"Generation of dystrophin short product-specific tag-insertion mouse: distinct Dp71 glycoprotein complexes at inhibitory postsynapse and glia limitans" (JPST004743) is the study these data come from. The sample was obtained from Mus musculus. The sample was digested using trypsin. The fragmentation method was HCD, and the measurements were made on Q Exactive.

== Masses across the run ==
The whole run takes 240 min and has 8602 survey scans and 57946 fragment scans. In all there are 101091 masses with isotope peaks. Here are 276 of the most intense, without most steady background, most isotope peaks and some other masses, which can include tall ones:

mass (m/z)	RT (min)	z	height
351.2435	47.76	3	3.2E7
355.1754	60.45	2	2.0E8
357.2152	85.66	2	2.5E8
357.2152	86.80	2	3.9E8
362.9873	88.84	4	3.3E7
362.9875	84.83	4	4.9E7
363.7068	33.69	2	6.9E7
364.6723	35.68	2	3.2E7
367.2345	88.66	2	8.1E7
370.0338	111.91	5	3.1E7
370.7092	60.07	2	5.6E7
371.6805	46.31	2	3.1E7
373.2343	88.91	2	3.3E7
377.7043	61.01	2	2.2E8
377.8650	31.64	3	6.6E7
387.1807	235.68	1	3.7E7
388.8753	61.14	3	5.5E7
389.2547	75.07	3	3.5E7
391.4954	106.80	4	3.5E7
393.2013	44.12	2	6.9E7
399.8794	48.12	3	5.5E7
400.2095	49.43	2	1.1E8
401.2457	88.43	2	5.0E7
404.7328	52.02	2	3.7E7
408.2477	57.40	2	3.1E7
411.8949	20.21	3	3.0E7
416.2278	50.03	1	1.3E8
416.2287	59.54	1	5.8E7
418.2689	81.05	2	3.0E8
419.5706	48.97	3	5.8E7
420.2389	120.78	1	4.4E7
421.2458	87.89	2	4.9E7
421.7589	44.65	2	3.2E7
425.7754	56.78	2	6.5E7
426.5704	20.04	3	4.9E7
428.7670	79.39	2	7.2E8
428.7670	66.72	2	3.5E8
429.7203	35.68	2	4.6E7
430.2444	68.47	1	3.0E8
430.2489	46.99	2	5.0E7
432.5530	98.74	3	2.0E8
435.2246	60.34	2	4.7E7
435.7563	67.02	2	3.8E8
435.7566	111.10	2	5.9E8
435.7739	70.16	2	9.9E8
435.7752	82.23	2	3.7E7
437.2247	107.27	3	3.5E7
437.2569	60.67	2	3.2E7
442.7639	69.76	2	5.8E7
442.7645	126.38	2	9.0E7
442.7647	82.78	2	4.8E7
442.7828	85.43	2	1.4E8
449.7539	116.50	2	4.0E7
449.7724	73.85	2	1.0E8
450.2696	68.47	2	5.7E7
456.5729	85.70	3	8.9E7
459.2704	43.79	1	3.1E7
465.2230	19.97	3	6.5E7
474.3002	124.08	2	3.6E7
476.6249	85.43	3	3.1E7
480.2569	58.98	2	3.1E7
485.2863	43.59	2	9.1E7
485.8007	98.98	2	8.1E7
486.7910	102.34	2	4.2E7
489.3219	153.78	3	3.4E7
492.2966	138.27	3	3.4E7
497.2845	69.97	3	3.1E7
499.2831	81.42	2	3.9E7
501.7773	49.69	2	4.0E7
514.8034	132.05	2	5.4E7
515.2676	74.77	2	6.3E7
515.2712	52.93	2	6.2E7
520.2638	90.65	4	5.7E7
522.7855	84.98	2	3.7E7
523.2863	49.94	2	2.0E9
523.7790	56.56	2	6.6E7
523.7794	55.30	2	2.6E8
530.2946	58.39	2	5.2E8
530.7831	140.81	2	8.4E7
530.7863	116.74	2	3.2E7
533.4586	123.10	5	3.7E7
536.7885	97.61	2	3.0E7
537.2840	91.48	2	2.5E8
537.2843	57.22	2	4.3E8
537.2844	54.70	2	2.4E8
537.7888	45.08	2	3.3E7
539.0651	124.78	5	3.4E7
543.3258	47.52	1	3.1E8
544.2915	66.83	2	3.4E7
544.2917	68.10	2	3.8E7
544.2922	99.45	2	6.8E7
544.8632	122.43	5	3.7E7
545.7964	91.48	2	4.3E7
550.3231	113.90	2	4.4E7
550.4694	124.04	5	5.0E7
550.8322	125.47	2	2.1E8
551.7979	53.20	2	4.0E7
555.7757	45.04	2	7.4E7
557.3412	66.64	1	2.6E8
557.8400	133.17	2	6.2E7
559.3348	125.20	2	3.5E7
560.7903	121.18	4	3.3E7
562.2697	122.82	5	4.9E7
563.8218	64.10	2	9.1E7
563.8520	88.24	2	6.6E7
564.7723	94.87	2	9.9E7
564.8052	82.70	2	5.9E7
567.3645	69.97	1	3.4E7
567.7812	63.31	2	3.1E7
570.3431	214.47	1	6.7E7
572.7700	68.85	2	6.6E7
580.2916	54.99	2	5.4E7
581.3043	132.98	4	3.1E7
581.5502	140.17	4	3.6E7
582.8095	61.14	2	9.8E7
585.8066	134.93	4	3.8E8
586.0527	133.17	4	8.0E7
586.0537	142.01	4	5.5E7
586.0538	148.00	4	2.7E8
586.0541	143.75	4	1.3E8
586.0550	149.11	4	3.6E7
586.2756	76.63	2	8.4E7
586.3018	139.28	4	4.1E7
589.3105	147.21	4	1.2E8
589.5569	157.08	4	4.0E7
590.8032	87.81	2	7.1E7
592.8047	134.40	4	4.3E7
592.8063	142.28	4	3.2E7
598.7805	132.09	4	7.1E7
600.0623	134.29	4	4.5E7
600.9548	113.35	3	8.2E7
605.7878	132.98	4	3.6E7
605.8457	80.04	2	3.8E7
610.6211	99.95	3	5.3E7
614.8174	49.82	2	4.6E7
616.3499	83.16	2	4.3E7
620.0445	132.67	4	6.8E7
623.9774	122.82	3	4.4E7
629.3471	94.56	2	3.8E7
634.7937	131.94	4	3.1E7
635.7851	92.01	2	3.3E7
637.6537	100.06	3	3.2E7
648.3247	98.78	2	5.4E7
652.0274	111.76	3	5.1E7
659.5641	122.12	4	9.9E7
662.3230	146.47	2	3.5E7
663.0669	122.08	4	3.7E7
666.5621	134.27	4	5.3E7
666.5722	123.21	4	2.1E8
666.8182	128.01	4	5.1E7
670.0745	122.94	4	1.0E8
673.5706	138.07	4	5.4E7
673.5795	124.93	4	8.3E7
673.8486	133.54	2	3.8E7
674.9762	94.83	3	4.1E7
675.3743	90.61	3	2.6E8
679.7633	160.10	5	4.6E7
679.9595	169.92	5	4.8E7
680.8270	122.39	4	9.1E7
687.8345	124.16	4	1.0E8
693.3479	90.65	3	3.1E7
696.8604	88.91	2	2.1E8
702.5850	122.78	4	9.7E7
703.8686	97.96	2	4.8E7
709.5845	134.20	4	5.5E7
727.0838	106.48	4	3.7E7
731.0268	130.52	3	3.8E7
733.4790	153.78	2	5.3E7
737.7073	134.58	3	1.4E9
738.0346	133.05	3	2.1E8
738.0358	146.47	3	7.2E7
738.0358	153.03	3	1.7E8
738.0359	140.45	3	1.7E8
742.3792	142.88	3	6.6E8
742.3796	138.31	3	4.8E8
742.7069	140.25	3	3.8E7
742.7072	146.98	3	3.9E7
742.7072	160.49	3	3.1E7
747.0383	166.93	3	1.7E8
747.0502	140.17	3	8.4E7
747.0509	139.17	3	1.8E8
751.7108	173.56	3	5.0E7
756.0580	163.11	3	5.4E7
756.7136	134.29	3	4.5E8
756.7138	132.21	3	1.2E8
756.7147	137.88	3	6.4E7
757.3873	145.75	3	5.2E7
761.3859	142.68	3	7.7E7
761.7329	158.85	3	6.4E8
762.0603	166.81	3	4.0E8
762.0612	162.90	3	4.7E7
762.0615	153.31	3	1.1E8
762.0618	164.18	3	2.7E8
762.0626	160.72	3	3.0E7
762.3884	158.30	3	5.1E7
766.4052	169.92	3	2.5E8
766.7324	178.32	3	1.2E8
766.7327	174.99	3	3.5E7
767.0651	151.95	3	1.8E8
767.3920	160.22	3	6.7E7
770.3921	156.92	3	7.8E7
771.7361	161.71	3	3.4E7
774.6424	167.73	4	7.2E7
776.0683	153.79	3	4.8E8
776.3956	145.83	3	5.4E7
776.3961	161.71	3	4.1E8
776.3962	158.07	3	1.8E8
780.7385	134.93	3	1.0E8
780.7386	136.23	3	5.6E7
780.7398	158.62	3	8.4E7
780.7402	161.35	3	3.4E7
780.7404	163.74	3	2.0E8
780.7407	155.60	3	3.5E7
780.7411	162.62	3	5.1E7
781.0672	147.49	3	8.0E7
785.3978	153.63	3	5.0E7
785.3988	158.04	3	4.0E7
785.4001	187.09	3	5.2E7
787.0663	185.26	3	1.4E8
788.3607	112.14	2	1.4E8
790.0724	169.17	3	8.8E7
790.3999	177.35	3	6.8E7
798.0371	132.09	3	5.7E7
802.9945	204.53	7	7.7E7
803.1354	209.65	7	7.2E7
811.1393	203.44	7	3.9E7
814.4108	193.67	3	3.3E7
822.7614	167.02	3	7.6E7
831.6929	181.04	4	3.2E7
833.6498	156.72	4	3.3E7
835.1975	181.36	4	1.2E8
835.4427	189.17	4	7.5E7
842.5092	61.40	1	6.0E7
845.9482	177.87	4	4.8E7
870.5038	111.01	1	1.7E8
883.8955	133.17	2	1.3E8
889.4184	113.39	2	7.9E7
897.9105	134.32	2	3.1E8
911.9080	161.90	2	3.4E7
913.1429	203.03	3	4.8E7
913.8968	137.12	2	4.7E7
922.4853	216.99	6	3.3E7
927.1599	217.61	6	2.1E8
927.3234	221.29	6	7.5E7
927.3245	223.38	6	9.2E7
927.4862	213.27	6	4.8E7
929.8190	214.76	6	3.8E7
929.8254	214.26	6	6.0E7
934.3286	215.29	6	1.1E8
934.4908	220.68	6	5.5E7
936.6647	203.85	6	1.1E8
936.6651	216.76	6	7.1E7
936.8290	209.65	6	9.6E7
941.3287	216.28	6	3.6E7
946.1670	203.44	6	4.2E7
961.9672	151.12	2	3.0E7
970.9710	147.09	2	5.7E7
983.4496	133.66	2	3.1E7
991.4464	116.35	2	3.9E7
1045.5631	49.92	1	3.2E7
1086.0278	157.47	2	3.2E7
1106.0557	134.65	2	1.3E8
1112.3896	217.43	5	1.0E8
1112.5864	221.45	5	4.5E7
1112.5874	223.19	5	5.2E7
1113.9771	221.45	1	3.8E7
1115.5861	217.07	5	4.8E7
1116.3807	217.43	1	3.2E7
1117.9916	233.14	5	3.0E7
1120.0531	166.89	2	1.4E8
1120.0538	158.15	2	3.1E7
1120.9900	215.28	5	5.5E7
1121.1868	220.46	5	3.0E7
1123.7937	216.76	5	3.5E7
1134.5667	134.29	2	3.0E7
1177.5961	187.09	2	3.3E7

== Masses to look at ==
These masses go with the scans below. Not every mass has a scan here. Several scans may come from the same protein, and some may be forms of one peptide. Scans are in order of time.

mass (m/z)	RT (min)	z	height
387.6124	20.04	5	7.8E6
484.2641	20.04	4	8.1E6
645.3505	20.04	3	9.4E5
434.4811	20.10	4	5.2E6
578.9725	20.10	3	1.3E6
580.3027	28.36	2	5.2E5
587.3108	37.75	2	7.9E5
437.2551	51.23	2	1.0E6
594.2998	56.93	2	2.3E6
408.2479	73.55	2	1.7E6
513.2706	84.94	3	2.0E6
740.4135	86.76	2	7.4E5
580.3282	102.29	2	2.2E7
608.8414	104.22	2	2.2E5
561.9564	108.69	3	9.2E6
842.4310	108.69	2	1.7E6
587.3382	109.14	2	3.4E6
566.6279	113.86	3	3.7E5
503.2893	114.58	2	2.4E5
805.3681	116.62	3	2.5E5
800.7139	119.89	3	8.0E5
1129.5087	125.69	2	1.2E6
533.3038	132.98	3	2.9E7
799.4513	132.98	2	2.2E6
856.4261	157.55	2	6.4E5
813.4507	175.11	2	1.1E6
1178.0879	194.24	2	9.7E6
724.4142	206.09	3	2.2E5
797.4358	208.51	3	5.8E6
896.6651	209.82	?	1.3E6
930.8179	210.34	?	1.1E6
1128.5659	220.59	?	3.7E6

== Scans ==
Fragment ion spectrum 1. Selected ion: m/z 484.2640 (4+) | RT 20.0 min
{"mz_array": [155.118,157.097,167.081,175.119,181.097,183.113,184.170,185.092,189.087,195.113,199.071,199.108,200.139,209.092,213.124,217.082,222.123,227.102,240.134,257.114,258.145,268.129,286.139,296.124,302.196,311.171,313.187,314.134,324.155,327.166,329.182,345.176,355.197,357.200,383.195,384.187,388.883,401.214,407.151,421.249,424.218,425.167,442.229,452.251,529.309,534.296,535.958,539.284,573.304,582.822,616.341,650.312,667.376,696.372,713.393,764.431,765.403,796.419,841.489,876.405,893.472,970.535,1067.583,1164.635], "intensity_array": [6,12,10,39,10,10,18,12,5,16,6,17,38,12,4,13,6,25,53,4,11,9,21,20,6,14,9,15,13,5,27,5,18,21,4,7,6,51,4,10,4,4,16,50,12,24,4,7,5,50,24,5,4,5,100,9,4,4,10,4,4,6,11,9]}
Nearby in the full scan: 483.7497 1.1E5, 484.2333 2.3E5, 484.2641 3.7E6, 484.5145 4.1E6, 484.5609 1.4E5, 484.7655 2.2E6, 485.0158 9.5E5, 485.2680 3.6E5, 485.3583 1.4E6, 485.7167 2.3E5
Ion assignments: y1 (175.119) | y3 (401.214) | y4 (529.309) | y5 (616.341) | y6 (713.393) | y6++ (357.200) | y7 (841.489) | y7++ (421.249) | y8 (970.535) | y9 (1067.583) | y9++ (534.296) | y10 (1164.635) | y10++ (582.822) | y10+++ (388.883) | y14+++ (535.958) | b2 (200.139) | b3 (329.182) | y3-NH3 (384.187) | y6-NH3 (696.372) | b2-NH3 (183.113) | b3-H2O (311.171) | internal-PS-CO (157.097) | internal-PS-H2O (167.081) | internal-PS (185.092) | internal-SE-CO (189.087) | internal-PP (195.113) | internal-SE-H2O (199.071) | internal-EP-CO (199.108) | internal-EP-H2O (209.092) | internal-SE (217.082) | internal-EP (227.102) | internal-KE-H2O (240.134) | internal-KE (258.145) | internal-EPS-H2O (296.124) | internal-KPS (313.187) | internal-EPS (314.134) | internal-PPE (324.155) | internal-SEK-H2O (327.166) | internal-SEK (345.176) | internal-KEP (355.197) | internal-KEPS (442.229) | internal-EKPP (452.251) | internal-PSEKP (539.284) | internal-PEKPSK (667.376)
Plausible peptides:
* AKEPSEKPPEKPSKPER 99%
Protein: Microtubule-associated protein 1A (Map1a, Q9QYR6)

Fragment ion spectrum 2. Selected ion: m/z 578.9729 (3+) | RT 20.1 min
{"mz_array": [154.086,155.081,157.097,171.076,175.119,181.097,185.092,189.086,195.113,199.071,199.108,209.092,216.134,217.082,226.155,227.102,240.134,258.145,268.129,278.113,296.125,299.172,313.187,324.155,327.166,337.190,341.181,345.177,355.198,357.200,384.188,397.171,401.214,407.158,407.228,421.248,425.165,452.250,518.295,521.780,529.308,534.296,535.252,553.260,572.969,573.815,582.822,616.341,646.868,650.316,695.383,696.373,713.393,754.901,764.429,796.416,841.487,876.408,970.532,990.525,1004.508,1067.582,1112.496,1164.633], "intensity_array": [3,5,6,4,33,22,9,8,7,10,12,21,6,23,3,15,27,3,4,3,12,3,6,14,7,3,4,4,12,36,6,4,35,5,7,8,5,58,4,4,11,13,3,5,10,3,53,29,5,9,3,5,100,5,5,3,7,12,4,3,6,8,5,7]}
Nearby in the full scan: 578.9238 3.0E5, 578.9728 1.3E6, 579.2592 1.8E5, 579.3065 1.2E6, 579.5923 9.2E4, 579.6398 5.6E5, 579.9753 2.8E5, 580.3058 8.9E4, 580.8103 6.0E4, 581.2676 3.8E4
Against scan 1, this peptide measures about 199.13 Da lighter. Shared peaks include scan 1's y6++, y7, y7++, y8, y9, y9++, y10 and y10++.
Ion assignments: y1 (175.119) | y3 (401.214) | y4 (529.308) | y5 (616.341) | y6 (713.393) | y6++ (357.200) | y7 (841.487) | y7++ (421.248) | y8 (970.532) | y9 (1067.582) | y9++ (534.296) | y10 (1164.633) | y10++ (582.822) | y11++ (646.868) | y13++ (754.901) | b2 (227.102) | y3-NH3 (384.188) | y6-H2O (695.383) | y6-NH3 (696.373) | y10-H2O++ (573.815) | b2-H2O (209.092) | b3-H2O (296.125) | b4-H2O (425.165) | b5-H2O (553.260) | b6-H2O (650.316) | b8-H2O (876.408) | b9-H2O (1004.508) | a2 (199.108) | precursor-H2O+++ (572.969) | internal-PS-CO (157.097) | internal-PS (185.092) | internal-SE-CO (189.086) | internal-PP (195.113) | internal-SE-H2O (199.071) | internal-SK (216.134) | internal-SE (217.082) | internal-KP (226.155) | internal-EK-H2O (240.134) | internal-EK (258.145) | internal-KPS (313.187) | internal-PPE (324.155) | internal-SEK-H2O (327.166) | internal-SEK (345.177) | internal-EKP (355.198) | internal-EKPP (452.250)
Plausible peptides:
* EPSEKPPEKPSKPER 99%
Protein: Microtubule-associated protein 1A (Map1a, Q9QYR6)

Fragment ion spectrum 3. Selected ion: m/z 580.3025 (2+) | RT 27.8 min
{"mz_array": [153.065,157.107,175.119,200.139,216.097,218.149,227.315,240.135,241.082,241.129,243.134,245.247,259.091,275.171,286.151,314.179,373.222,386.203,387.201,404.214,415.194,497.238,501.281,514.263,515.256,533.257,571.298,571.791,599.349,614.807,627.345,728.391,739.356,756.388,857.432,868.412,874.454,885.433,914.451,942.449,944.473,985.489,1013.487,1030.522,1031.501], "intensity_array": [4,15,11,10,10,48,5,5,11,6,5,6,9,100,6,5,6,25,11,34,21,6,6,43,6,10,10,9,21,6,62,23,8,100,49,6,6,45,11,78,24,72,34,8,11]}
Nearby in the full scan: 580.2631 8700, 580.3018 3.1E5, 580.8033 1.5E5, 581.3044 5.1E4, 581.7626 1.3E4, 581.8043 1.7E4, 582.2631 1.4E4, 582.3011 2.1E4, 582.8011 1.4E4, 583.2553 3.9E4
Ion assignments: y2 (218.149) | y3 (275.171) | y4 (404.214) | y5 (533.257) | y8 (874.454) | b2 (286.151) | b3 (415.194) | b4 (514.263) | b5 (627.345) | b5++ (314.179) | b6 (756.388) | b7 (885.433) | b8 (942.449) | b9 (1013.487) | y2-H2O (200.139) | y4-H2O (386.203) | y7-NH3 (728.391) | y8-NH3 (857.432) | y9-H2O (985.489) | b4-NH3 (497.238) | b6-NH3 (739.356) | b7-NH3 (868.412) | a3 (387.201) | a5 (599.349) | precursor-H2O++ (571.298) | precursor-NH3++ (571.791) | internal-EE-H2O (241.082) | internal-LE (243.134) | internal-EE (259.091)
Plausible peptides:
* REEVLEEGAK 99%
Protein: Microtubule-associated protein 1A (Map1a, Q9QYR6)

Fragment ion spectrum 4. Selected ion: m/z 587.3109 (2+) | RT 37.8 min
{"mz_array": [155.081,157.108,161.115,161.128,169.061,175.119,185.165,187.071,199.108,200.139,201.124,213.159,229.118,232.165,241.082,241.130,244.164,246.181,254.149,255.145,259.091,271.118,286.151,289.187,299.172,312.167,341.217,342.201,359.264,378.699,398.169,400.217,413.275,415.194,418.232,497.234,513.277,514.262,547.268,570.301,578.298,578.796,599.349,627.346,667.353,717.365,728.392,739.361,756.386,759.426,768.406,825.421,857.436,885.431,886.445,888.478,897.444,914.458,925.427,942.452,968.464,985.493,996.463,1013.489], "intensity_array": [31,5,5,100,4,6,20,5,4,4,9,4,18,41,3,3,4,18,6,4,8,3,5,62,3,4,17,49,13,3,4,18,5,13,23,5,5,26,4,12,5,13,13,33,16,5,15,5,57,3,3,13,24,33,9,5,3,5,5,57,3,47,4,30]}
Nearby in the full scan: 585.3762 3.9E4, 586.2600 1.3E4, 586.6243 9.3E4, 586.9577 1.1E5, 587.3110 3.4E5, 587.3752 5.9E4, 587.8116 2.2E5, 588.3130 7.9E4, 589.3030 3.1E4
Ion assignments: -
Plausible peptides: none found

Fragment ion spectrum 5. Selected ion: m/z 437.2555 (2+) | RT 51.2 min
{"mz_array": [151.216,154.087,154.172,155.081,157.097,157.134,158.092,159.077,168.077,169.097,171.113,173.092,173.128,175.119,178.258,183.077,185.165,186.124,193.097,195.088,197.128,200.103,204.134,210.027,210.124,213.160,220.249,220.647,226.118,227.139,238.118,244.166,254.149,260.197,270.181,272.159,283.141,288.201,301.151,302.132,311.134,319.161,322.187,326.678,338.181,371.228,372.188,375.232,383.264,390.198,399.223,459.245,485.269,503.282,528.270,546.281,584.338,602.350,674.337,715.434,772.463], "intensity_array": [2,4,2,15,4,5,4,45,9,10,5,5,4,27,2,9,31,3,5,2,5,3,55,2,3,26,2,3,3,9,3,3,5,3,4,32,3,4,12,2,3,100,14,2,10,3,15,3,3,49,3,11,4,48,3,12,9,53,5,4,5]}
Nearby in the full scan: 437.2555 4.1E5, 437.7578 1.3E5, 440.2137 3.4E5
Ion assignments: y2 (204.134) | y3 (319.161) | y4 (390.198) | y5 (503.282) | y6 (602.350) | y7 (715.434) | y8 (772.463) | b2 (159.077) | b3 (272.159) | b4 (371.228) | y2-H2O (186.124) | y3-H2O (301.151) | y3-NH3 (302.132) | y4-H2O (372.188) | b3-H2O (254.149) | a3 (244.166) | internal-GI (171.113) | internal-IV-CO (185.165) | internal-IV (213.160) | internal-GIV (270.181) | internal-GIVL (383.264) | internal-VLAN(+0.98) (399.223)
Plausible peptides:
* TGIVLAN(+0.98)GK 99%
Protein: Microtubule-associated protein 1A (Map1a, Q9QYR6)

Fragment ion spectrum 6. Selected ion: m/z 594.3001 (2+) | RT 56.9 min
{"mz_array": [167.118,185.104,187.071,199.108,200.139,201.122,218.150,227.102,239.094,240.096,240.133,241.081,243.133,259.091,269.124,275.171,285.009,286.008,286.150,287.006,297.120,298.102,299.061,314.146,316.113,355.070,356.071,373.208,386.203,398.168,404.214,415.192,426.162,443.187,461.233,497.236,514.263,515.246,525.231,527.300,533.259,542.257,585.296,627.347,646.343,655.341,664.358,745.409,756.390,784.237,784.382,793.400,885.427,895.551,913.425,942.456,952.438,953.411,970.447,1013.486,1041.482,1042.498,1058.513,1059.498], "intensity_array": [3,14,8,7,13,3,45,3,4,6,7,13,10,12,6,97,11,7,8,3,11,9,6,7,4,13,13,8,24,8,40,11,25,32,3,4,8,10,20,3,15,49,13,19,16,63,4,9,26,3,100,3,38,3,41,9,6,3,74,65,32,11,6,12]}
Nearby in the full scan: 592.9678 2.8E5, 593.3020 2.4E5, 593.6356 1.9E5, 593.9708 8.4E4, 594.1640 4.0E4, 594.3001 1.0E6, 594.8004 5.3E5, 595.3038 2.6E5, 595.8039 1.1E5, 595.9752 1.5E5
Relative to scan 3, the neutral mass is about 28.00 Da heavier. Shared peaks include scan 3's y2, y3, y4 and y5. Shifted by that mass: that scan's b2 to 314.146, b3 to 443.187, b4 to 542.257, b5 to 655.341, b6 to 784.382.
Ion assignments: y2 (218.150) | y3 (275.171) | y4 (404.214) | y5 (533.259) | y6 (646.343) | y7 (745.409) | y7++ (373.208) | b1 (185.104) | b2 (314.146) | b3 (443.187) | b4 (542.257) | b5 (655.341) | b6 (784.382) | b7 (913.425) | b8 (970.447) | b9 (1041.482) | y2-H2O (200.139) | y2-NH3 (201.122) | y4-H2O (386.203) | y5-H2O (515.246) | b2-NH3 (297.120) | b3-NH3 (426.162) | b4-NH3 (525.231) | b8-H2O (952.438) | a2 (286.150) | a3 (415.192) | a4 (514.263) | a5 (627.347) | a6 (756.390) | a7 (885.427) | a8 (942.456) | a9 (1013.486) | precursor-H2O++ (585.296) | internal-EG (187.071) | internal-EE-H2O (241.081) | internal-LE (243.133) | internal-EE (259.091) | internal-EEG-H2O (298.102) | internal-EEG (316.113)
Plausible peptides:
* (+27.99)-REEVLEEGAK 90%
Protein: Microtubule-associated protein 1A (Map1a, Q9QYR6)

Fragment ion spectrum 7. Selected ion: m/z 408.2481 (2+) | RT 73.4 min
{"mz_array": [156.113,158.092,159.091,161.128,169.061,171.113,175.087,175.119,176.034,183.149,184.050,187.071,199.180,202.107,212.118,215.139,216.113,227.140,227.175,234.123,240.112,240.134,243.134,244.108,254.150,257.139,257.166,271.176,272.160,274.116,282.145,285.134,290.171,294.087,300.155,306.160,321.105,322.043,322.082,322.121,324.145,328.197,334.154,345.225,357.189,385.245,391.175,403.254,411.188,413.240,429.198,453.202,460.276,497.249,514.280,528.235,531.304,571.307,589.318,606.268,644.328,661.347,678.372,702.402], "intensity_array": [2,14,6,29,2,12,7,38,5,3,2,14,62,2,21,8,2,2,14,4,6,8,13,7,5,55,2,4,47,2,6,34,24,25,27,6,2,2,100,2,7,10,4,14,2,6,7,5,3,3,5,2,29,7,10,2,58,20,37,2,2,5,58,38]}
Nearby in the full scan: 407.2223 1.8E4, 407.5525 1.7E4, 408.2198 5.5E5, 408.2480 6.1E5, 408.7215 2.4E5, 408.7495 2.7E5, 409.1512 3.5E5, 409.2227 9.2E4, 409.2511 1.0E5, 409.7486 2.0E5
Ion assignments: y1 (161.128) | y2 (290.171) | y3 (403.254) | y4 (460.276) | y5 (589.318) | y6 (702.402) | b2 (227.175) | b4 (413.240) | y2-H2O (272.160) | y3-H2O (385.245) | y5-H2O (571.307) | a2 (199.180) | internal-LEG-H2O (282.145) | internal-LEG (300.155) | internal-EGLE (429.198)
Plausible peptides:
* ILEGLEK(+14.02) 60%
* ILEGLE(+14.02)K 30%
The peaks do not settle the modification site.
Protein: Microtubule-associated protein 1A (Map1a, Q9QYR6) (or a close relative)

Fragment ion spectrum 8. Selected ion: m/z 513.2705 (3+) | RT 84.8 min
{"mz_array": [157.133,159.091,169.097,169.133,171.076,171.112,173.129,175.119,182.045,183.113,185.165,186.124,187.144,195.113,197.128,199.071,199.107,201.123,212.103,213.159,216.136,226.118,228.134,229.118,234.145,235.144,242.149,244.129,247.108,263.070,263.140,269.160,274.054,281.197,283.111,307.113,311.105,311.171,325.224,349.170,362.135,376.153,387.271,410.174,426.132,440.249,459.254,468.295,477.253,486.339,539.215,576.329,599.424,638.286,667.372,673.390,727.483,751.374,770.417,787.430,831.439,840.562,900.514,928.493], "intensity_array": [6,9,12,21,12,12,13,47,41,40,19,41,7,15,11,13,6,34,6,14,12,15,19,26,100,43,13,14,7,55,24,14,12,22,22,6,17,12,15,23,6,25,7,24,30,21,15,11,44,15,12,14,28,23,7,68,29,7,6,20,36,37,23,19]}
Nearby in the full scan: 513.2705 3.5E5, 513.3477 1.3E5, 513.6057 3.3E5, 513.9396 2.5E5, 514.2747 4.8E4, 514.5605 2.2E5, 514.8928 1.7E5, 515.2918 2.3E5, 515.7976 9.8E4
Ion assignments: y2 (234.145) | y3 (349.170) | y5 (576.329) | y6 (673.390) | y7 (787.430) | y8 (900.514) | b2 (229.118) | b3 (376.153) | b4 (539.215) | b5 (638.286) | b6 (751.374) | y2-H2O (216.136) | y4-H2O (459.254) | a2 (201.123) | internal-NPV (311.171) | internal-PVK (325.224) | internal-M(+15.99)YV (410.174) | internal-DM(+15.99)Y (426.132) | internal-PVKD (440.249)
Plausible peptides:
* LDM(+15.99)YVLNPVKDSK 99%
Protein: Microtubule-associated protein 1A (Map1a, Q9QYR6)

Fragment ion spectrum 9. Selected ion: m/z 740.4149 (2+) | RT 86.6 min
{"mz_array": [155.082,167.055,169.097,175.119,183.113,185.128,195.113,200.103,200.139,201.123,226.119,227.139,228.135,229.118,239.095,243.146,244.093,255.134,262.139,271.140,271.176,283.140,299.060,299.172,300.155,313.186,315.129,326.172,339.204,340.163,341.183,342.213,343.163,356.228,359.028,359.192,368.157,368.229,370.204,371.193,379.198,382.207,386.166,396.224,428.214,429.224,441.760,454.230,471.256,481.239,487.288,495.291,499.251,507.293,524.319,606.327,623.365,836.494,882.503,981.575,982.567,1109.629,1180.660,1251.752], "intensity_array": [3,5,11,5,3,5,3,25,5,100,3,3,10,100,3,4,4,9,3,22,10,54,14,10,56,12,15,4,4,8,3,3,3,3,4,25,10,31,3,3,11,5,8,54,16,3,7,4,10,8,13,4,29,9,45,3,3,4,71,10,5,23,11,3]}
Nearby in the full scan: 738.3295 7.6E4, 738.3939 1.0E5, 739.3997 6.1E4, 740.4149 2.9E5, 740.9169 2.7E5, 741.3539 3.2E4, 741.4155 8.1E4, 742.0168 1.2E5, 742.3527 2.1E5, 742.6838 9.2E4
Ion assignments: y2 (262.139) | y3 (359.192) | y4 (487.288) | y8 (882.503) | y8++ (441.760) | y9 (981.575) | y11 (1109.629) | y12 (1180.660) | b2 (229.118) | b3 (300.155) | b4 (371.193) | b5 (428.214) | b6 (499.251) | y3-H2O (341.183) | b6-H2O (481.239) | a2 (201.123) | a6 (471.256) | internal-PA (169.097) | internal-LA (185.128) | internal-AAG (200.103) | internal-NL-CO (200.139) | internal-NL (228.135) | internal-AAGA (271.140) | internal-PAN (283.140) | internal-ANL (299.172) | internal-LAAG (313.186) | internal-AVPA (339.204) | internal-NLK (356.228) | internal-VPAN (382.207) | internal-PANL (396.224) | internal-PANLK (524.319)
Plausible peptides:
* DLAAGAVPANLKPS(+27.99)K 75%
* DLAAGAVPANLKPSK(+27.99) 15%
The peaks do not settle the modification site.
Protein: Microtubule-associated protein 1A (Map1a, Q9QYR6)

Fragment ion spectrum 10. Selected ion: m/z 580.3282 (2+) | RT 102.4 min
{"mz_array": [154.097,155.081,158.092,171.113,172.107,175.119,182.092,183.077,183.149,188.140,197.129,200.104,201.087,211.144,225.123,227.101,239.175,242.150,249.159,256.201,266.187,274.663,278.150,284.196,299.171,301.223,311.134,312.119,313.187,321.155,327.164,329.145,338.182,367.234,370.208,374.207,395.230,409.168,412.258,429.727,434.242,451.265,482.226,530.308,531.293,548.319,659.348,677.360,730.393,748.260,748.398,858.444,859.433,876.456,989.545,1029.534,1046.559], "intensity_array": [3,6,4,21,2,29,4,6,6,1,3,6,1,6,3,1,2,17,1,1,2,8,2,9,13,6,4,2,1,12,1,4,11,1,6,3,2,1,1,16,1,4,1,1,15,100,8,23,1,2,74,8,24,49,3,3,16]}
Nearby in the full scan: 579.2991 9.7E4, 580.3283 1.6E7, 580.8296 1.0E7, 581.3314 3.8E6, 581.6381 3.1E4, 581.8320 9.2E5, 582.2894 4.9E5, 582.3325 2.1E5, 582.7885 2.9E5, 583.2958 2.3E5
Ion assignments: y1 (175.119) | y2 (338.182) | y3 (451.265) | y4 (548.319) | y5 (677.360) | y6 (748.398) | y7 (876.456) | y8 (989.545) | y9 (1046.559) | b2 (171.113) | b3 (284.196) | b4 (412.258) | y1-NH3 (158.092) | y2-NH3 (321.155) | y3-NH3 (434.242) | y4-H2O (530.308) | y4-NH3 (531.293) | y5-H2O (659.348) | y6-H2O (730.393) | y7-H2O (858.444) | y7-NH3 (859.433) | y7-H2O++ (429.727) | y9-NH3 (1029.534) | b3-H2O (266.187) | b4-NH3 (395.230) | a3 (256.201) | internal-QA-CO (172.107) | internal-AE-H2O (183.077) | internal-PL-CO (183.149) | internal-QA (200.104) | internal-AE (201.087) | internal-PL (211.144) | internal-EP (227.101) | internal-IQ (242.150) | internal-GIQ (299.171) | internal-QAE-H2O (311.134) | internal-IQA (313.187) | internal-QAE (329.145) | internal-GIQA (370.208) | internal-PLY (374.207)
Plausible peptides:
* LGIQAEPLYR 99%
Protein: Microtubule-associated protein 1A (Map1a, Q9QYR6)

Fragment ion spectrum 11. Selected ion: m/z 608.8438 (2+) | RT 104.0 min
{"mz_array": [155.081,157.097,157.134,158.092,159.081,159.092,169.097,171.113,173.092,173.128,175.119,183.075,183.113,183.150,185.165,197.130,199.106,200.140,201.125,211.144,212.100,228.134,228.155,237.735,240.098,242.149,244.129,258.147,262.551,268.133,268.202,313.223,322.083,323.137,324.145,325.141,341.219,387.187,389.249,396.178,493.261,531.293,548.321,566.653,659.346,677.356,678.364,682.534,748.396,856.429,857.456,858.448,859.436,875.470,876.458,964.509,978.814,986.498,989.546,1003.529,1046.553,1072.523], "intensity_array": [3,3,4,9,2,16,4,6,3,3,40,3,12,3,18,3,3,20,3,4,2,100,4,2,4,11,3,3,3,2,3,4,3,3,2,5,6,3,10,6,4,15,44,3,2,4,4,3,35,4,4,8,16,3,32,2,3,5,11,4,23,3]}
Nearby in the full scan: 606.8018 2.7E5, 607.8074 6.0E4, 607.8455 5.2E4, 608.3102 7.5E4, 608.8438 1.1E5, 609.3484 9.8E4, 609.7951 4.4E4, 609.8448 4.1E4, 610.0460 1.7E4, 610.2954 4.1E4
Compared with scan 10, this peptide measures about 57.03 Da heavier. Shared peaks include scan 10's y1, y4, y5, y6, y7, y8 and y9. Shifted by that mass: scan 10's b3 to 341.219.
Ion assignments: y1 (175.119) | y4 (548.321) | y5 (677.356) | y6 (748.396) | y7 (876.458) | y8 (989.546) | y9 (1046.553) | b1 (171.113) | b2 (228.134) | b3 (341.219) | y1-NH3 (158.092) | y4-NH3 (531.293) | y5-H2O (659.346) | y7-H2O (858.448) | y7-NH3 (859.436) | a2 (200.140) | a3 (313.223) | internal-PL-CO (183.150) | internal-PL (211.144) | internal-IQ (242.149)
Plausible peptides:
* (+57.02)-LGIQAEPLYR 90%
Protein: Microtubule-associated protein 1A (Map1a, Q9QYR6)

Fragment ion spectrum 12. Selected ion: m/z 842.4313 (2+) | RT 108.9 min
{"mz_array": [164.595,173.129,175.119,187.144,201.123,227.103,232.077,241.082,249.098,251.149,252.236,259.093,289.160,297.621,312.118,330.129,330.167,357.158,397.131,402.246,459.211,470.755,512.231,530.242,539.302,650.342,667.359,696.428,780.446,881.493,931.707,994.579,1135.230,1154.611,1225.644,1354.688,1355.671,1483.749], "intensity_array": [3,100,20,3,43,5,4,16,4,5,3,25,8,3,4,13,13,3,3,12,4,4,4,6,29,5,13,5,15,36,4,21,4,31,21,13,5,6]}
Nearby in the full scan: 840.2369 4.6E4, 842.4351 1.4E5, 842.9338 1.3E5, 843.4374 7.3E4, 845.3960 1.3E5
Ion assignments: y1 (175.119) | y2 (289.160) | y3 (402.246) | y4 (539.302) | y5 (667.359) | y6 (780.446) | y7 (881.493) | y8 (994.579) | y9 (1154.611) | y10 (1225.644) | y11 (1354.688) | y12 (1483.749) | b2 (201.123) | b3 (330.167) | b4 (459.211) | b5 (530.242) | y5-NH3 (650.342) | b5-H2O (512.231) | a2 (173.129) | internal-EE-H2O (241.082) | internal-HL (251.149) | internal-EE (259.093) | internal-EEA-H2O (312.118) | internal-EEA (330.129)
Plausible peptides:
* SIEEAC(+57.02)LTLQHLNR 99%
Protein: Microtubule-associated protein 1A (Map1a, Q9QYR6)

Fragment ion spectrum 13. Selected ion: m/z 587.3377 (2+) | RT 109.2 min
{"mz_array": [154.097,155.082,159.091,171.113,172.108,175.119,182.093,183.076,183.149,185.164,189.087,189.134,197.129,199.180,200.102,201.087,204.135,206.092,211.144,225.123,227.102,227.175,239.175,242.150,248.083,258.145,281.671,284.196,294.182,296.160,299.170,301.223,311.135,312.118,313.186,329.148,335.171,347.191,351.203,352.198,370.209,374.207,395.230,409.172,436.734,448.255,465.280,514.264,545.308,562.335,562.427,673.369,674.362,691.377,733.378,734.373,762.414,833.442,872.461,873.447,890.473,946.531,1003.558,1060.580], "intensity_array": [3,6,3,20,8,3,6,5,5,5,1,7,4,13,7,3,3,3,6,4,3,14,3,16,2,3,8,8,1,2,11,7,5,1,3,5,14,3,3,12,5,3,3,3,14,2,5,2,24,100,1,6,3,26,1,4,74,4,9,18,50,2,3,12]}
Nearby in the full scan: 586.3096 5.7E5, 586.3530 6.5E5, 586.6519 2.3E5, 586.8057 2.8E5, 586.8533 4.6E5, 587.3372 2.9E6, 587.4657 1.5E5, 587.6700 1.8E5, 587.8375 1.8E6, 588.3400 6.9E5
Relative to scan 10, the neutral mass is about 14.02 Da heavier. The peaks in common include that scan's b2 and b3. Shifted by that mass: that scan's y1 to 189.134, y2 to 352.198, y3 to 465.280, y4 to 562.335, y5 to 691.377.
Ion assignments: y1 (189.134) | y2 (352.198) | y3 (465.280) | y4 (562.335) | y5 (691.377) | y6 (762.414) | y7 (890.473) | y8 (1003.558) | y9 (1060.580) | b2 (171.113) | b3 (284.196) | y1-NH3 (172.108) | y2-NH3 (335.171) | y3-NH3 (448.255) | y4-NH3 (545.308) | y5-H2O (673.369) | y7-H2O (872.461) | y7-NH3 (873.447) | y7-H2O++ (436.734) | b4-NH3 (395.230) | internal-AE-H2O (183.076) | internal-PL-CO (183.149) | internal-QA (200.102) | internal-AE (201.087) | internal-PL (211.144) | internal-EP (227.102) | internal-IQ (242.150) | internal-GIQ (299.170) | internal-IQA (313.186) | internal-GIQA (370.209) | internal-PLY (374.207)
Plausible peptides:
* LGIQAEPLYR(+14.02) 90%
Protein: Microtubule-associated protein 1A (Map1a, Q9QYR6)

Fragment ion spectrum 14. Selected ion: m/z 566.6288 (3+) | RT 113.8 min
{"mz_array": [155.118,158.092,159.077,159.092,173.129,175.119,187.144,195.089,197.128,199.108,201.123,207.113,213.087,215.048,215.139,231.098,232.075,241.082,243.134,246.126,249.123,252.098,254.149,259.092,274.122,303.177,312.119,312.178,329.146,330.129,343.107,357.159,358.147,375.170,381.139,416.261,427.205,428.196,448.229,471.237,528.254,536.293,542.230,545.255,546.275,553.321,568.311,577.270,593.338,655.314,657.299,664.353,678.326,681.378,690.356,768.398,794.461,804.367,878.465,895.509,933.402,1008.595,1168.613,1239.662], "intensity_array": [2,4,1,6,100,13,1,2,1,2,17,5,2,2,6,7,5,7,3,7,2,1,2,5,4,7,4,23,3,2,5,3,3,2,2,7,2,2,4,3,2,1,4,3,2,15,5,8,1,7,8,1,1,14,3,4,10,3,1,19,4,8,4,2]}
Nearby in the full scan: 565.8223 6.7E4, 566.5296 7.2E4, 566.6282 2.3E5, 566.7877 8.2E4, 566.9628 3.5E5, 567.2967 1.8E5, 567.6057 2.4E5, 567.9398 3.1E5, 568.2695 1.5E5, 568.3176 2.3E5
Against scan 12, this peptide measures about 14.02 Da heavier. The peaks in common include scan 12's b2. Shifted by that mass: that scan's y2 to 303.177, y3 to 416.261, y4 to 553.321, y5 to 681.378, y6 to 794.461.
Ion assignments: y2 (303.177) | y3 (416.261) | y4 (553.321) | y5 (681.378) | y6 (794.461) | y7 (895.509) | y8 (1008.595) | y10 (1239.662) | b2 (201.123) | y4-NH3 (536.293) | y5-NH3 (664.353) | a2 (173.129) | internal-LT-CO (187.144) | internal-LT-H2O (197.128) | internal-LT (215.139) | internal-EE-CO (231.098) | internal-AC(+57.02) (232.075) | internal-EE-H2O (241.082) | internal-IE (243.134) | internal-C(+57.02)L-CO (246.126) | internal-EE (259.092) | internal-C(+57.02)L (274.122) | internal-EEA-H2O (312.119) | internal-EEA (330.129) | internal-C(+57.02)LT-H2O (357.159) | internal-C(+57.02)LT (375.170)
Plausible peptides:
* SIEEAC(+57.02)LTLQHLNR(+14.02) 70%
Protein: Microtubule-associated protein 1A (Map1a, Q9QYR6), if the peptide is right

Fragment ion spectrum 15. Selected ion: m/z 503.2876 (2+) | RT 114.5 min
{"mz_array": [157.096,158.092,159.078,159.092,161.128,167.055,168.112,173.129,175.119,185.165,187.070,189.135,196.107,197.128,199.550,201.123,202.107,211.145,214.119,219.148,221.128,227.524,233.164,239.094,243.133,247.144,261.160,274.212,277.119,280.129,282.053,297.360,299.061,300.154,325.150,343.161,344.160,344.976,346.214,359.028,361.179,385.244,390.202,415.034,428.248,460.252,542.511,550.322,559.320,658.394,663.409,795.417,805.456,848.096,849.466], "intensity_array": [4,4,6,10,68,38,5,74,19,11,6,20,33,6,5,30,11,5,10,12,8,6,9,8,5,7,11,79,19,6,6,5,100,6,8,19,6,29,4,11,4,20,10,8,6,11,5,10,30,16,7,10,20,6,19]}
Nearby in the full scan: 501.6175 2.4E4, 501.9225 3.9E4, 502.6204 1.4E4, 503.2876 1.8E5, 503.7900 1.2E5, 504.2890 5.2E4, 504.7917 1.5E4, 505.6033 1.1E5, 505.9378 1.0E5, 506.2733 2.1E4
Ion assignments: y1 (175.119) | y3 (361.179) | y4 (460.252) | y5 (559.320) | y6 (658.394) | y7 (805.456) | b2 (201.123) | y1-NH3 (158.092) | y3-NH3 (344.160) | a2 (173.129) | internal-FVV (346.214)
Plausible peptides:
* SLFVVVGD(+14.02)R 65%
* SLFVVVGDR(+14.02) 20%
The peaks do not settle the modification site.
Protein: RNA cytidine acetyltransferase (Nat10, Q8K224)

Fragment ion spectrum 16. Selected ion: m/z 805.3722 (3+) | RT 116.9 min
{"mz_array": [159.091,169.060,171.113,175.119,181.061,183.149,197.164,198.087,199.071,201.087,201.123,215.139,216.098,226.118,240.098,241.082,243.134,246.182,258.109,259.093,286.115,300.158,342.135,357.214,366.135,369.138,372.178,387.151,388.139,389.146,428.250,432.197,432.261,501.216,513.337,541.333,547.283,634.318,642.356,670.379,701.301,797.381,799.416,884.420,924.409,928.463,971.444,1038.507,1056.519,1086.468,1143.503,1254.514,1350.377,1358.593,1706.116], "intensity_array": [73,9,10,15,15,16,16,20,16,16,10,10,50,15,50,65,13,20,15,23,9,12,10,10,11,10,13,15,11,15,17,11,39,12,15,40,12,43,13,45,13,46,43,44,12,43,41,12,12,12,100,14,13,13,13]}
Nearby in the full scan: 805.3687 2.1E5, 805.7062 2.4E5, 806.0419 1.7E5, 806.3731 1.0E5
Ion assignments: y2 (246.182) | y3 (432.261) | y4 (547.283) | y5 (634.318) | y6 (797.381) | y7 (884.420) | y8 (971.444) | y9 (1086.468) | y10 (1143.503) | y12 (1358.593) | b4 (428.250) | b5 (541.333) | b6 (670.379) | b7 (799.416) | b8 (928.463) | b9 (1056.519) | y11-NH3 (1254.514) | b9-H2O (1038.507) | a5 (513.337) | internal-VA (171.113) | internal-QS-H2O (198.087) | internal-AE (201.087) | internal-EL-CO (215.139) | internal-QS (216.098) | internal-EQ-H2O (240.098) | internal-EE-H2O (241.082) | internal-EL (243.134) | internal-EQ (258.109) | internal-EE (259.093) | internal-EEQ-H2O (369.138) | internal-ELE (372.178) | internal-EEQ (387.151) | internal-SDW (389.146) | internal-ELEE (501.216) | immonium W (159.091)
Plausible peptides:
* KVAELEEEQSQGS(+27.99)SSYSDWVK 90%
Protein: Microtubule-associated protein 1A (Map1a, Q9QYR6)

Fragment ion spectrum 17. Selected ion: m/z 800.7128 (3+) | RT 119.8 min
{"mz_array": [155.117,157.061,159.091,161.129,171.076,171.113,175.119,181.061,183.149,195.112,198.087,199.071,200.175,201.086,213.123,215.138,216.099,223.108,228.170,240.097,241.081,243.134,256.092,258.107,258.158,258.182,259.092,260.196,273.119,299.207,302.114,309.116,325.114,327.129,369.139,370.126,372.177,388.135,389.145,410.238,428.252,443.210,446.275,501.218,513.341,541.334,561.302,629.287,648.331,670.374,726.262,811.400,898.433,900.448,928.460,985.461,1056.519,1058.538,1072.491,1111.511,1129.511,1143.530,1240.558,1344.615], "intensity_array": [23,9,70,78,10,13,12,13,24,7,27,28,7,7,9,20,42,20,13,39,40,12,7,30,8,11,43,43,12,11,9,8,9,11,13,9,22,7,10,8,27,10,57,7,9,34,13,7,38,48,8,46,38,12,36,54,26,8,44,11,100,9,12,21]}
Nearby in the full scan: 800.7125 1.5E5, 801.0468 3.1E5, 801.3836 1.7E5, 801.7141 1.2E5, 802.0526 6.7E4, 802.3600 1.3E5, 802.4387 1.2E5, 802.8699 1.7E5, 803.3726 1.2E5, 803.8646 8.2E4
Ion assignments: -
Plausible peptides: no confident match

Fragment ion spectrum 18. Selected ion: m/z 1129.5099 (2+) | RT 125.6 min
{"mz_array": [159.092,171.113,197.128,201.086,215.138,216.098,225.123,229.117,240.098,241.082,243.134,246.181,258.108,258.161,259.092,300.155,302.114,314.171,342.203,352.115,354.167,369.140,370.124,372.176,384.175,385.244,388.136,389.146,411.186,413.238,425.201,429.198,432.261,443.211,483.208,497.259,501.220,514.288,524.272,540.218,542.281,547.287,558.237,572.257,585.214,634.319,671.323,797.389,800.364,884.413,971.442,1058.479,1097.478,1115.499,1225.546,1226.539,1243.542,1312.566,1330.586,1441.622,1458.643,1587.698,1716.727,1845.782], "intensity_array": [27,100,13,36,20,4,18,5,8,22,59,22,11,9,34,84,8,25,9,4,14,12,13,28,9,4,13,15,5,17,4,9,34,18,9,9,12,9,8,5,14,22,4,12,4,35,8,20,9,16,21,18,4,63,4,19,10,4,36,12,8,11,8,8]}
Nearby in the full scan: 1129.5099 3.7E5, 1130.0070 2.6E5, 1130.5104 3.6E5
Compared with scan 16, this peptide measures about 156.09 Da lighter. The peaks in common include that scan's y2, y3, y4, y5, y6, y7 and y8.
Ion assignments: y2 (246.181) | y3 (432.261) | y4 (547.287) | y5 (634.319) | y6 (797.389) | y7 (884.413) | y8 (971.442) | y9 (1058.479) | y10 (1115.499) | y11 (1243.542) | y12 (1330.586) | y13 (1458.643) | y14 (1587.698) | y15 (1716.727) | y16 (1845.782) | b2 (171.113) | b3 (300.155) | b4 (413.238) | b5 (542.281) | b6 (671.323) | b7 (800.364) | y10-H2O (1097.478) | y11-H2O (1225.546) | y11-NH3 (1226.539) | y12-H2O (1312.566) | y13-NH3 (1441.622) | b5-H2O (524.272) | a4 (385.244) | a5 (514.288) | internal-AE (201.086) | internal-EL-CO (215.138) | internal-QS (216.098) | internal-EL-H2O (225.123) | internal-EQ-H2O (240.098) | internal-EE-H2O (241.082) | internal-EL (243.134) | internal-EQ (258.108) | internal-EE (259.092) | internal-DW (302.114) | internal-AEL (314.171) | internal-ELE-H2O (354.167) | internal-EEE-H2O (370.124) | internal-ELE (372.176) | internal-EEE (388.136) | internal-SDW (389.146) | internal-AELE (443.211) | internal-ELEE (501.220) | immonium W (159.092)
Plausible peptides:
* VAELEEEQSQGSSSYSDWVK 99%
Protein: Microtubule-associated protein 1A (Map1a, Q9QYR6)

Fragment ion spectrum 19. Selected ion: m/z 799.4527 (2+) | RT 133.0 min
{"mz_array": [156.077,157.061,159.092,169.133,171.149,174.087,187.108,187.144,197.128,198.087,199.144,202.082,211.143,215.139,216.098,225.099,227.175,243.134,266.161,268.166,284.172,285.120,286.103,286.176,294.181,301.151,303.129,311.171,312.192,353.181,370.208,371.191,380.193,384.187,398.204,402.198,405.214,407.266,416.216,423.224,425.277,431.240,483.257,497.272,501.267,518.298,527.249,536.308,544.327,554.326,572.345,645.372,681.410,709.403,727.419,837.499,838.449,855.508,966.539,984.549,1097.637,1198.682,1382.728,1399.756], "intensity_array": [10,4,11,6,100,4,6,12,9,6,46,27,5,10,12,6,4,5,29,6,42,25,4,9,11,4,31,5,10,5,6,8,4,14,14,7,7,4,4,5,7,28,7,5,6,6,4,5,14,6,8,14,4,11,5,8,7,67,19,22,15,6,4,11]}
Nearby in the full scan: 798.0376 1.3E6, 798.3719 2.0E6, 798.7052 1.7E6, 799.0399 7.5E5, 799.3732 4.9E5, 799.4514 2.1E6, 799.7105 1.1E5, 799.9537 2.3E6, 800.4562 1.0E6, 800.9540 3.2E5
Ion assignments: y2 (284.172) | y3 (431.240) | y4 (544.327) | y5 (645.372) | y7 (855.508) | y8 (984.549) | y9 (1097.637) | y10 (1198.682) | y12 (1399.756) | b2 (199.144) | b3 (286.176) | b5 (501.267) | y2-H2O (266.161) | y7-H2O (837.499) | y8-H2O (966.539) | y12-NH3 (1382.728) | b3-H2O (268.166) | b5-H2O (483.257) | a2 (171.149) | internal-SN-CO (174.087) | internal-VS (187.108) | internal-TI-CO (187.144) | internal-TI-H2O (197.128) | internal-NT-H2O (198.087) | internal-SN (202.082) | internal-PL (211.143) | internal-TI (215.139) | internal-NT (216.098) | internal-IE (243.134) | internal-SNT-H2O (285.120) | internal-PLT-H2O (294.181) | internal-VSN (301.151) | internal-SNT (303.129) | internal-PLT (312.192) | internal-VSNT (402.198) | internal-SNTI (416.216) | internal-PLTL (425.277) | internal-PLTLF (572.345) | internal-PLTLFH (709.403)
Plausible peptides:
* VVSNTIEPLTLFHK 99%
Protein: Microtubule-associated protein 1A (Map1a, Q9QYR6)

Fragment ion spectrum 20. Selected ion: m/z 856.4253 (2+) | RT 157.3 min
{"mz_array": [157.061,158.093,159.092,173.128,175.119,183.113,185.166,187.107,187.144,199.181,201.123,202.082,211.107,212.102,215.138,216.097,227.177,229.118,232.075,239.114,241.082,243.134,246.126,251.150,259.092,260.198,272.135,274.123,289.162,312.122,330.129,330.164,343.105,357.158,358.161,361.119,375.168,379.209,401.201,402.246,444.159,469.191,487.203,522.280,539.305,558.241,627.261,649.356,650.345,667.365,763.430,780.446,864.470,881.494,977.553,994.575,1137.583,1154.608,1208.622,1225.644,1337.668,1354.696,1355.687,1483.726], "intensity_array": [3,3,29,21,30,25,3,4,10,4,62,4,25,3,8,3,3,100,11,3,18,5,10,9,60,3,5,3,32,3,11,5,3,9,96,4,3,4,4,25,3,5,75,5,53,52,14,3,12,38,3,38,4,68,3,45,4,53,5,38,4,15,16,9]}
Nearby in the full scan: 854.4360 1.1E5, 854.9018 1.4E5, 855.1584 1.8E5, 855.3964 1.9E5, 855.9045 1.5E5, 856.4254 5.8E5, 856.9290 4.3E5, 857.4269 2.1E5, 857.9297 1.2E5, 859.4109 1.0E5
Against scan 12, the neutral mass is about 27.99 Da heavier. Shared peaks include scan 12's y5, y6, y7, y8, y9, y10, y11 and y12. Moved by the same mass: that scan's b2 to 229.118, b3 to 358.161, b4 to 487.203, b5 to 558.241.
Ion assignments: y1 (175.119) | y2 (289.162) | y3 (402.246) | y4 (539.305) | y5 (667.365) | y6 (780.446) | y7 (881.494) | y8 (994.575) | y9 (1154.608) | y10 (1225.644) | y11 (1354.696) | y12 (1483.726) | b2 (229.118) | b3 (358.161) | b4 (487.203) | b5 (558.241) | y1-NH3 (158.093) | y2-NH3 (272.135) | y4-NH3 (522.280) | y7-NH3 (864.470) | y8-NH3 (977.553) | y9-NH3 (1137.583) | y10-NH3 (1208.622) | y11-NH3 (1337.668) | b2-H2O (211.107) | b4-H2O (469.191) | a2 (201.123) | a3 (330.164) | internal-LT-CO (187.144) | internal-LT (215.138) | internal-AC(+57.02) (232.075) | internal-EE-H2O (241.082) | internal-IE (243.134) | internal-C(+57.02)L-CO (246.126) | internal-HL (251.150) | internal-EE (259.092) | internal-C(+57.02)L (274.123) | internal-EEA-H2O (312.122) | internal-EEA (330.129) | internal-EAC(+57.02)-H2O (343.105) | internal-C(+57.02)LT-H2O (357.158) | internal-EAC(+57.02) (361.119) | internal-C(+57.02)LT (375.168) | internal-LQH (379.209)
Plausible peptides:
* (+27.99)-SIEEAC(+57.02)LTLQHLNR 90%
Protein: Microtubule-associated protein 1A (Map1a, Q9QYR6)

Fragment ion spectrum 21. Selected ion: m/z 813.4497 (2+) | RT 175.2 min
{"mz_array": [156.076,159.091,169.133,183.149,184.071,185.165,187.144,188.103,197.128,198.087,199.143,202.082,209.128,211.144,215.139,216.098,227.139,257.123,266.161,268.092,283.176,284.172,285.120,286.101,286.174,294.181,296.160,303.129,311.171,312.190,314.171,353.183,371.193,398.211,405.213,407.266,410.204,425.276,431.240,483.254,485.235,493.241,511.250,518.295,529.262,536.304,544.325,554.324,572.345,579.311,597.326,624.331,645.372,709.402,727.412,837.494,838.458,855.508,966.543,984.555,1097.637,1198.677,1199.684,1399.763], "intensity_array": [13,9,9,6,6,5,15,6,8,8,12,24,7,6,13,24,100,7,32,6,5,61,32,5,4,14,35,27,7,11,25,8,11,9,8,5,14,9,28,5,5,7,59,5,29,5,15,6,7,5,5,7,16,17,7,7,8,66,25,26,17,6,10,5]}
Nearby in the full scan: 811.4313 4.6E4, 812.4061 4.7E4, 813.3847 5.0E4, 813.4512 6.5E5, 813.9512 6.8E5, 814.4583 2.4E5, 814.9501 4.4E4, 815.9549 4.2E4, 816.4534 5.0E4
Relative to scan 19, this peptide measures about 27.99 Da heavier. Shared peaks include scan 19's y3, y4, y5, y7, y8, y9, y10 and y12. Moved by the same mass: that scan's b2 to 227.139, b3 to 314.171, b5 to 529.262.
Ion assignments: y2 (284.172) | y3 (431.240) | y4 (544.325) | y5 (645.372) | y7 (855.508) | y8 (984.555) | y9 (1097.637) | y10 (1198.677) | y12 (1399.763) | b2 (227.139) | b3 (314.171) | b5 (529.262) | y2-H2O (266.161) | y7-H2O (837.494) | y8-H2O (966.543) | b2-H2O (209.128) | b3-H2O (296.160) | b4-H2O (410.204) | b5-H2O (511.250) | b6-H2O (624.331) | a2 (199.143) | a3 (286.174) | internal-PL-CO (183.149) | internal-SN-H2O (184.071) | internal-TI-CO (187.144) | internal-NT-CO (188.103) | internal-TI-H2O (197.128) | internal-NT-H2O (198.087) | internal-SN (202.082) | internal-PL (211.144) | internal-TI (215.139) | internal-NT (216.098) | internal-SNT-H2O (285.120) | internal-PLT-H2O (294.181) | internal-SNT (303.129) | internal-PLT (312.190) | internal-PLTL (425.276) | internal-PLTLF (572.345) | internal-PLTLFH (709.402)
Plausible peptides:
* (+27.99)-VVSNTIEPLTLFHK 90%
Protein: Microtubule-associated protein 1A (Map1a, Q9QYR6)

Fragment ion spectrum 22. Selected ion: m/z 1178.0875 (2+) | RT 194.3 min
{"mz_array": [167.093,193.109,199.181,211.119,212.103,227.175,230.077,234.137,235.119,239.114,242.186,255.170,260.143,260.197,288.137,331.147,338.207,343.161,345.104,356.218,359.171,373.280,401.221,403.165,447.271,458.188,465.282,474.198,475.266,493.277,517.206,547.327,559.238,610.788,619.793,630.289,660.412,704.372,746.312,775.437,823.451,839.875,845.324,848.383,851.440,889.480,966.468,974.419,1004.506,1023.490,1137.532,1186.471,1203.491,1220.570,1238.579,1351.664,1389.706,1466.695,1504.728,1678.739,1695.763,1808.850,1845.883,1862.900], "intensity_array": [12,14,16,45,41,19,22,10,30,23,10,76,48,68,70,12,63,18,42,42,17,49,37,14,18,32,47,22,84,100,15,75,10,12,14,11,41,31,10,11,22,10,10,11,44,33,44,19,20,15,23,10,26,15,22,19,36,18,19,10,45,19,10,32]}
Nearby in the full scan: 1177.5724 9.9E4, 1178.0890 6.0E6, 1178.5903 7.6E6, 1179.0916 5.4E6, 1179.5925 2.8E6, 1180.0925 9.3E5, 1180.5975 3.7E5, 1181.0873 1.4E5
Ion assignments: -
Plausible peptides: none found

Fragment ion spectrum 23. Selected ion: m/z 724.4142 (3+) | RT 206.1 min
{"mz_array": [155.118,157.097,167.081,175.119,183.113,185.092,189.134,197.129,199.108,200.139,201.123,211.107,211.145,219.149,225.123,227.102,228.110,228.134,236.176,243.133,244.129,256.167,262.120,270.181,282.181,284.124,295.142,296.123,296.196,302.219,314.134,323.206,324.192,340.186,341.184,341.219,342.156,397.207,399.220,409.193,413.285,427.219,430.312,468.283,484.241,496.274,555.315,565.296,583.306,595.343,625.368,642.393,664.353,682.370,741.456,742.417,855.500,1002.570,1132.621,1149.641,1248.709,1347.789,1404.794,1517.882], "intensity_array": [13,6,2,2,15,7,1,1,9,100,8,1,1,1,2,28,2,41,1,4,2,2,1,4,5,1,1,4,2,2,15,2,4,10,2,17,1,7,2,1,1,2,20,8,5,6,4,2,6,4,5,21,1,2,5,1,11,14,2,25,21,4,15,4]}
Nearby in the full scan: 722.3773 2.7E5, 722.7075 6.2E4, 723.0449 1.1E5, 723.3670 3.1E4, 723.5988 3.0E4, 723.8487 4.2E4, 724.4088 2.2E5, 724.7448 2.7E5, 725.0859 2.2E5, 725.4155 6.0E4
Ion assignments: y1 (189.134) | y2 (302.219) | y3 (430.312) | y5 (642.393) | y6 (741.456) | y7 (855.500) | y8 (1002.570) | y9 (1149.641) | y10 (1248.709) | y11 (1347.789) | y12 (1404.794) | y13 (1517.882) | b2 (228.134) | b3 (341.219) | y3-NH3 (413.285) | y5-NH3 (625.368) | y9-NH3 (1132.621) | b2-NH3 (211.107) | b3-H2O (323.206) | b3-NH3 (324.192) | a2 (200.139) | internal-GV (157.097) | internal-SP-H2O (167.081) | internal-IS-H2O (183.113) | internal-SP (185.092) | internal-VP (197.129) | internal-PE-CO (199.108) | internal-IS (201.123) | internal-EL-H2O (225.123) | internal-PE (227.102) | internal-EL (243.133) | internal-DK (244.129) | internal-GVV (256.167) | internal-FN (262.120) | internal-LGV (270.181) | internal-FF (295.142) | internal-SPE-H2O (296.123) | internal-SPE (314.134) | internal-PEL (340.186) | internal-PDK (341.184) | internal-PELG (397.207) | internal-ISPE (427.219) | internal-PELGV (496.274) | internal-PELGVV (595.343)
Plausible peptides:
* NLISPELGVVFFNVPDKLR(+14.02) 80%
* NLISPELGVVFFNVPDK(+14.02)LR 5%
The peaks do not settle the modification site.
Protein: Microtubule-associated protein 1A (Map1a, Q9QYR6)

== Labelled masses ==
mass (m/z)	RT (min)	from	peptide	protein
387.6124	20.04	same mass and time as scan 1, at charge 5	AKEPSEKPPEKPSKPER	Map1a
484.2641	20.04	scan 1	AKEPSEKPPEKPSKPER	Map1a
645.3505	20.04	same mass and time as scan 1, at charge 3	AKEPSEKPPEKPSKPER	Map1a
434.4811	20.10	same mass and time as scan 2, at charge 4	EPSEKPPEKPSKPER	Map1a
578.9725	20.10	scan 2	EPSEKPPEKPSKPER	Map1a
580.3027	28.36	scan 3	REEVLEEGAK	Map1a
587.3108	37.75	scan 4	unknown	-
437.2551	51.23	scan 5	TGIVLAN(+0.98)GK	Map1a
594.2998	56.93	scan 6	(+27.99)-REEVLEEGAK	Map1a
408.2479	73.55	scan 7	ILEGLEK(+14.02) (site uncertain)	Map1a (or a close relative)
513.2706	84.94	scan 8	LDM(+15.99)YVLNPVKDSK	Map1a
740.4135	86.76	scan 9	DLAAGAVPANLKPS(+27.99)K (site uncertain)	Map1a
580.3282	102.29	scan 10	LGIQAEPLYR	Map1a
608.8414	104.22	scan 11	(+57.02)-LGIQAEPLYR	Map1a
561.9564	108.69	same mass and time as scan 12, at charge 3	SIEEAC(+57.02)LTLQHLNR	Map1a
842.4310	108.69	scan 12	SIEEAC(+57.02)LTLQHLNR	Map1a
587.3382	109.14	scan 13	LGIQAEPLYR(+14.02)	Map1a
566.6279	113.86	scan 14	SIEEAC(+57.02)LTLQHLNR(+14.02) (uncertain)	Map1a, if the peptide is right
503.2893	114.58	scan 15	SLFVVVGD(+14.02)R (site uncertain)	Nat10
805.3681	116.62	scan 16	KVAELEEEQSQGS(+27.99)SSYSDWVK	Map1a
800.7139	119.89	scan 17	unknown	-
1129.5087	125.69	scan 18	VAELEEEQSQGSSSYSDWVK	Map1a
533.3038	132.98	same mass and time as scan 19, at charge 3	VVSNTIEPLTLFHK	Map1a
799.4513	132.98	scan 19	VVSNTIEPLTLFHK	Map1a
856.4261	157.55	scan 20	(+27.99)-SIEEAC(+57.02)LTLQHLNR	Map1a
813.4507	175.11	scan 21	(+27.99)-VVSNTIEPLTLFHK	Map1a
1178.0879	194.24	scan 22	unknown	-
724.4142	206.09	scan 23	NLISPELGVVFFNVPDKLR(+14.02) (site uncertain)	Map1a
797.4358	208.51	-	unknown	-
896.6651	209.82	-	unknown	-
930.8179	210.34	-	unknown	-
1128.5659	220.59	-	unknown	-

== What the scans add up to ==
- Scans 1, 2, 3, 5, 6, 7, 8, 9, 10, 11, 12, 13, 16, 18, 19, 20, 21 and 23: 13 peptides of Microtubule-associated protein 1A (Map1a, Q9QYR6). These scans cover residues 105-144, 155-192, 198-210, 227-235, 276-282, 298-312, 337-346 and 363-379 of its 2776 residues. 1 of the peptides could also come from a close relative. Scan 14 may belong here too.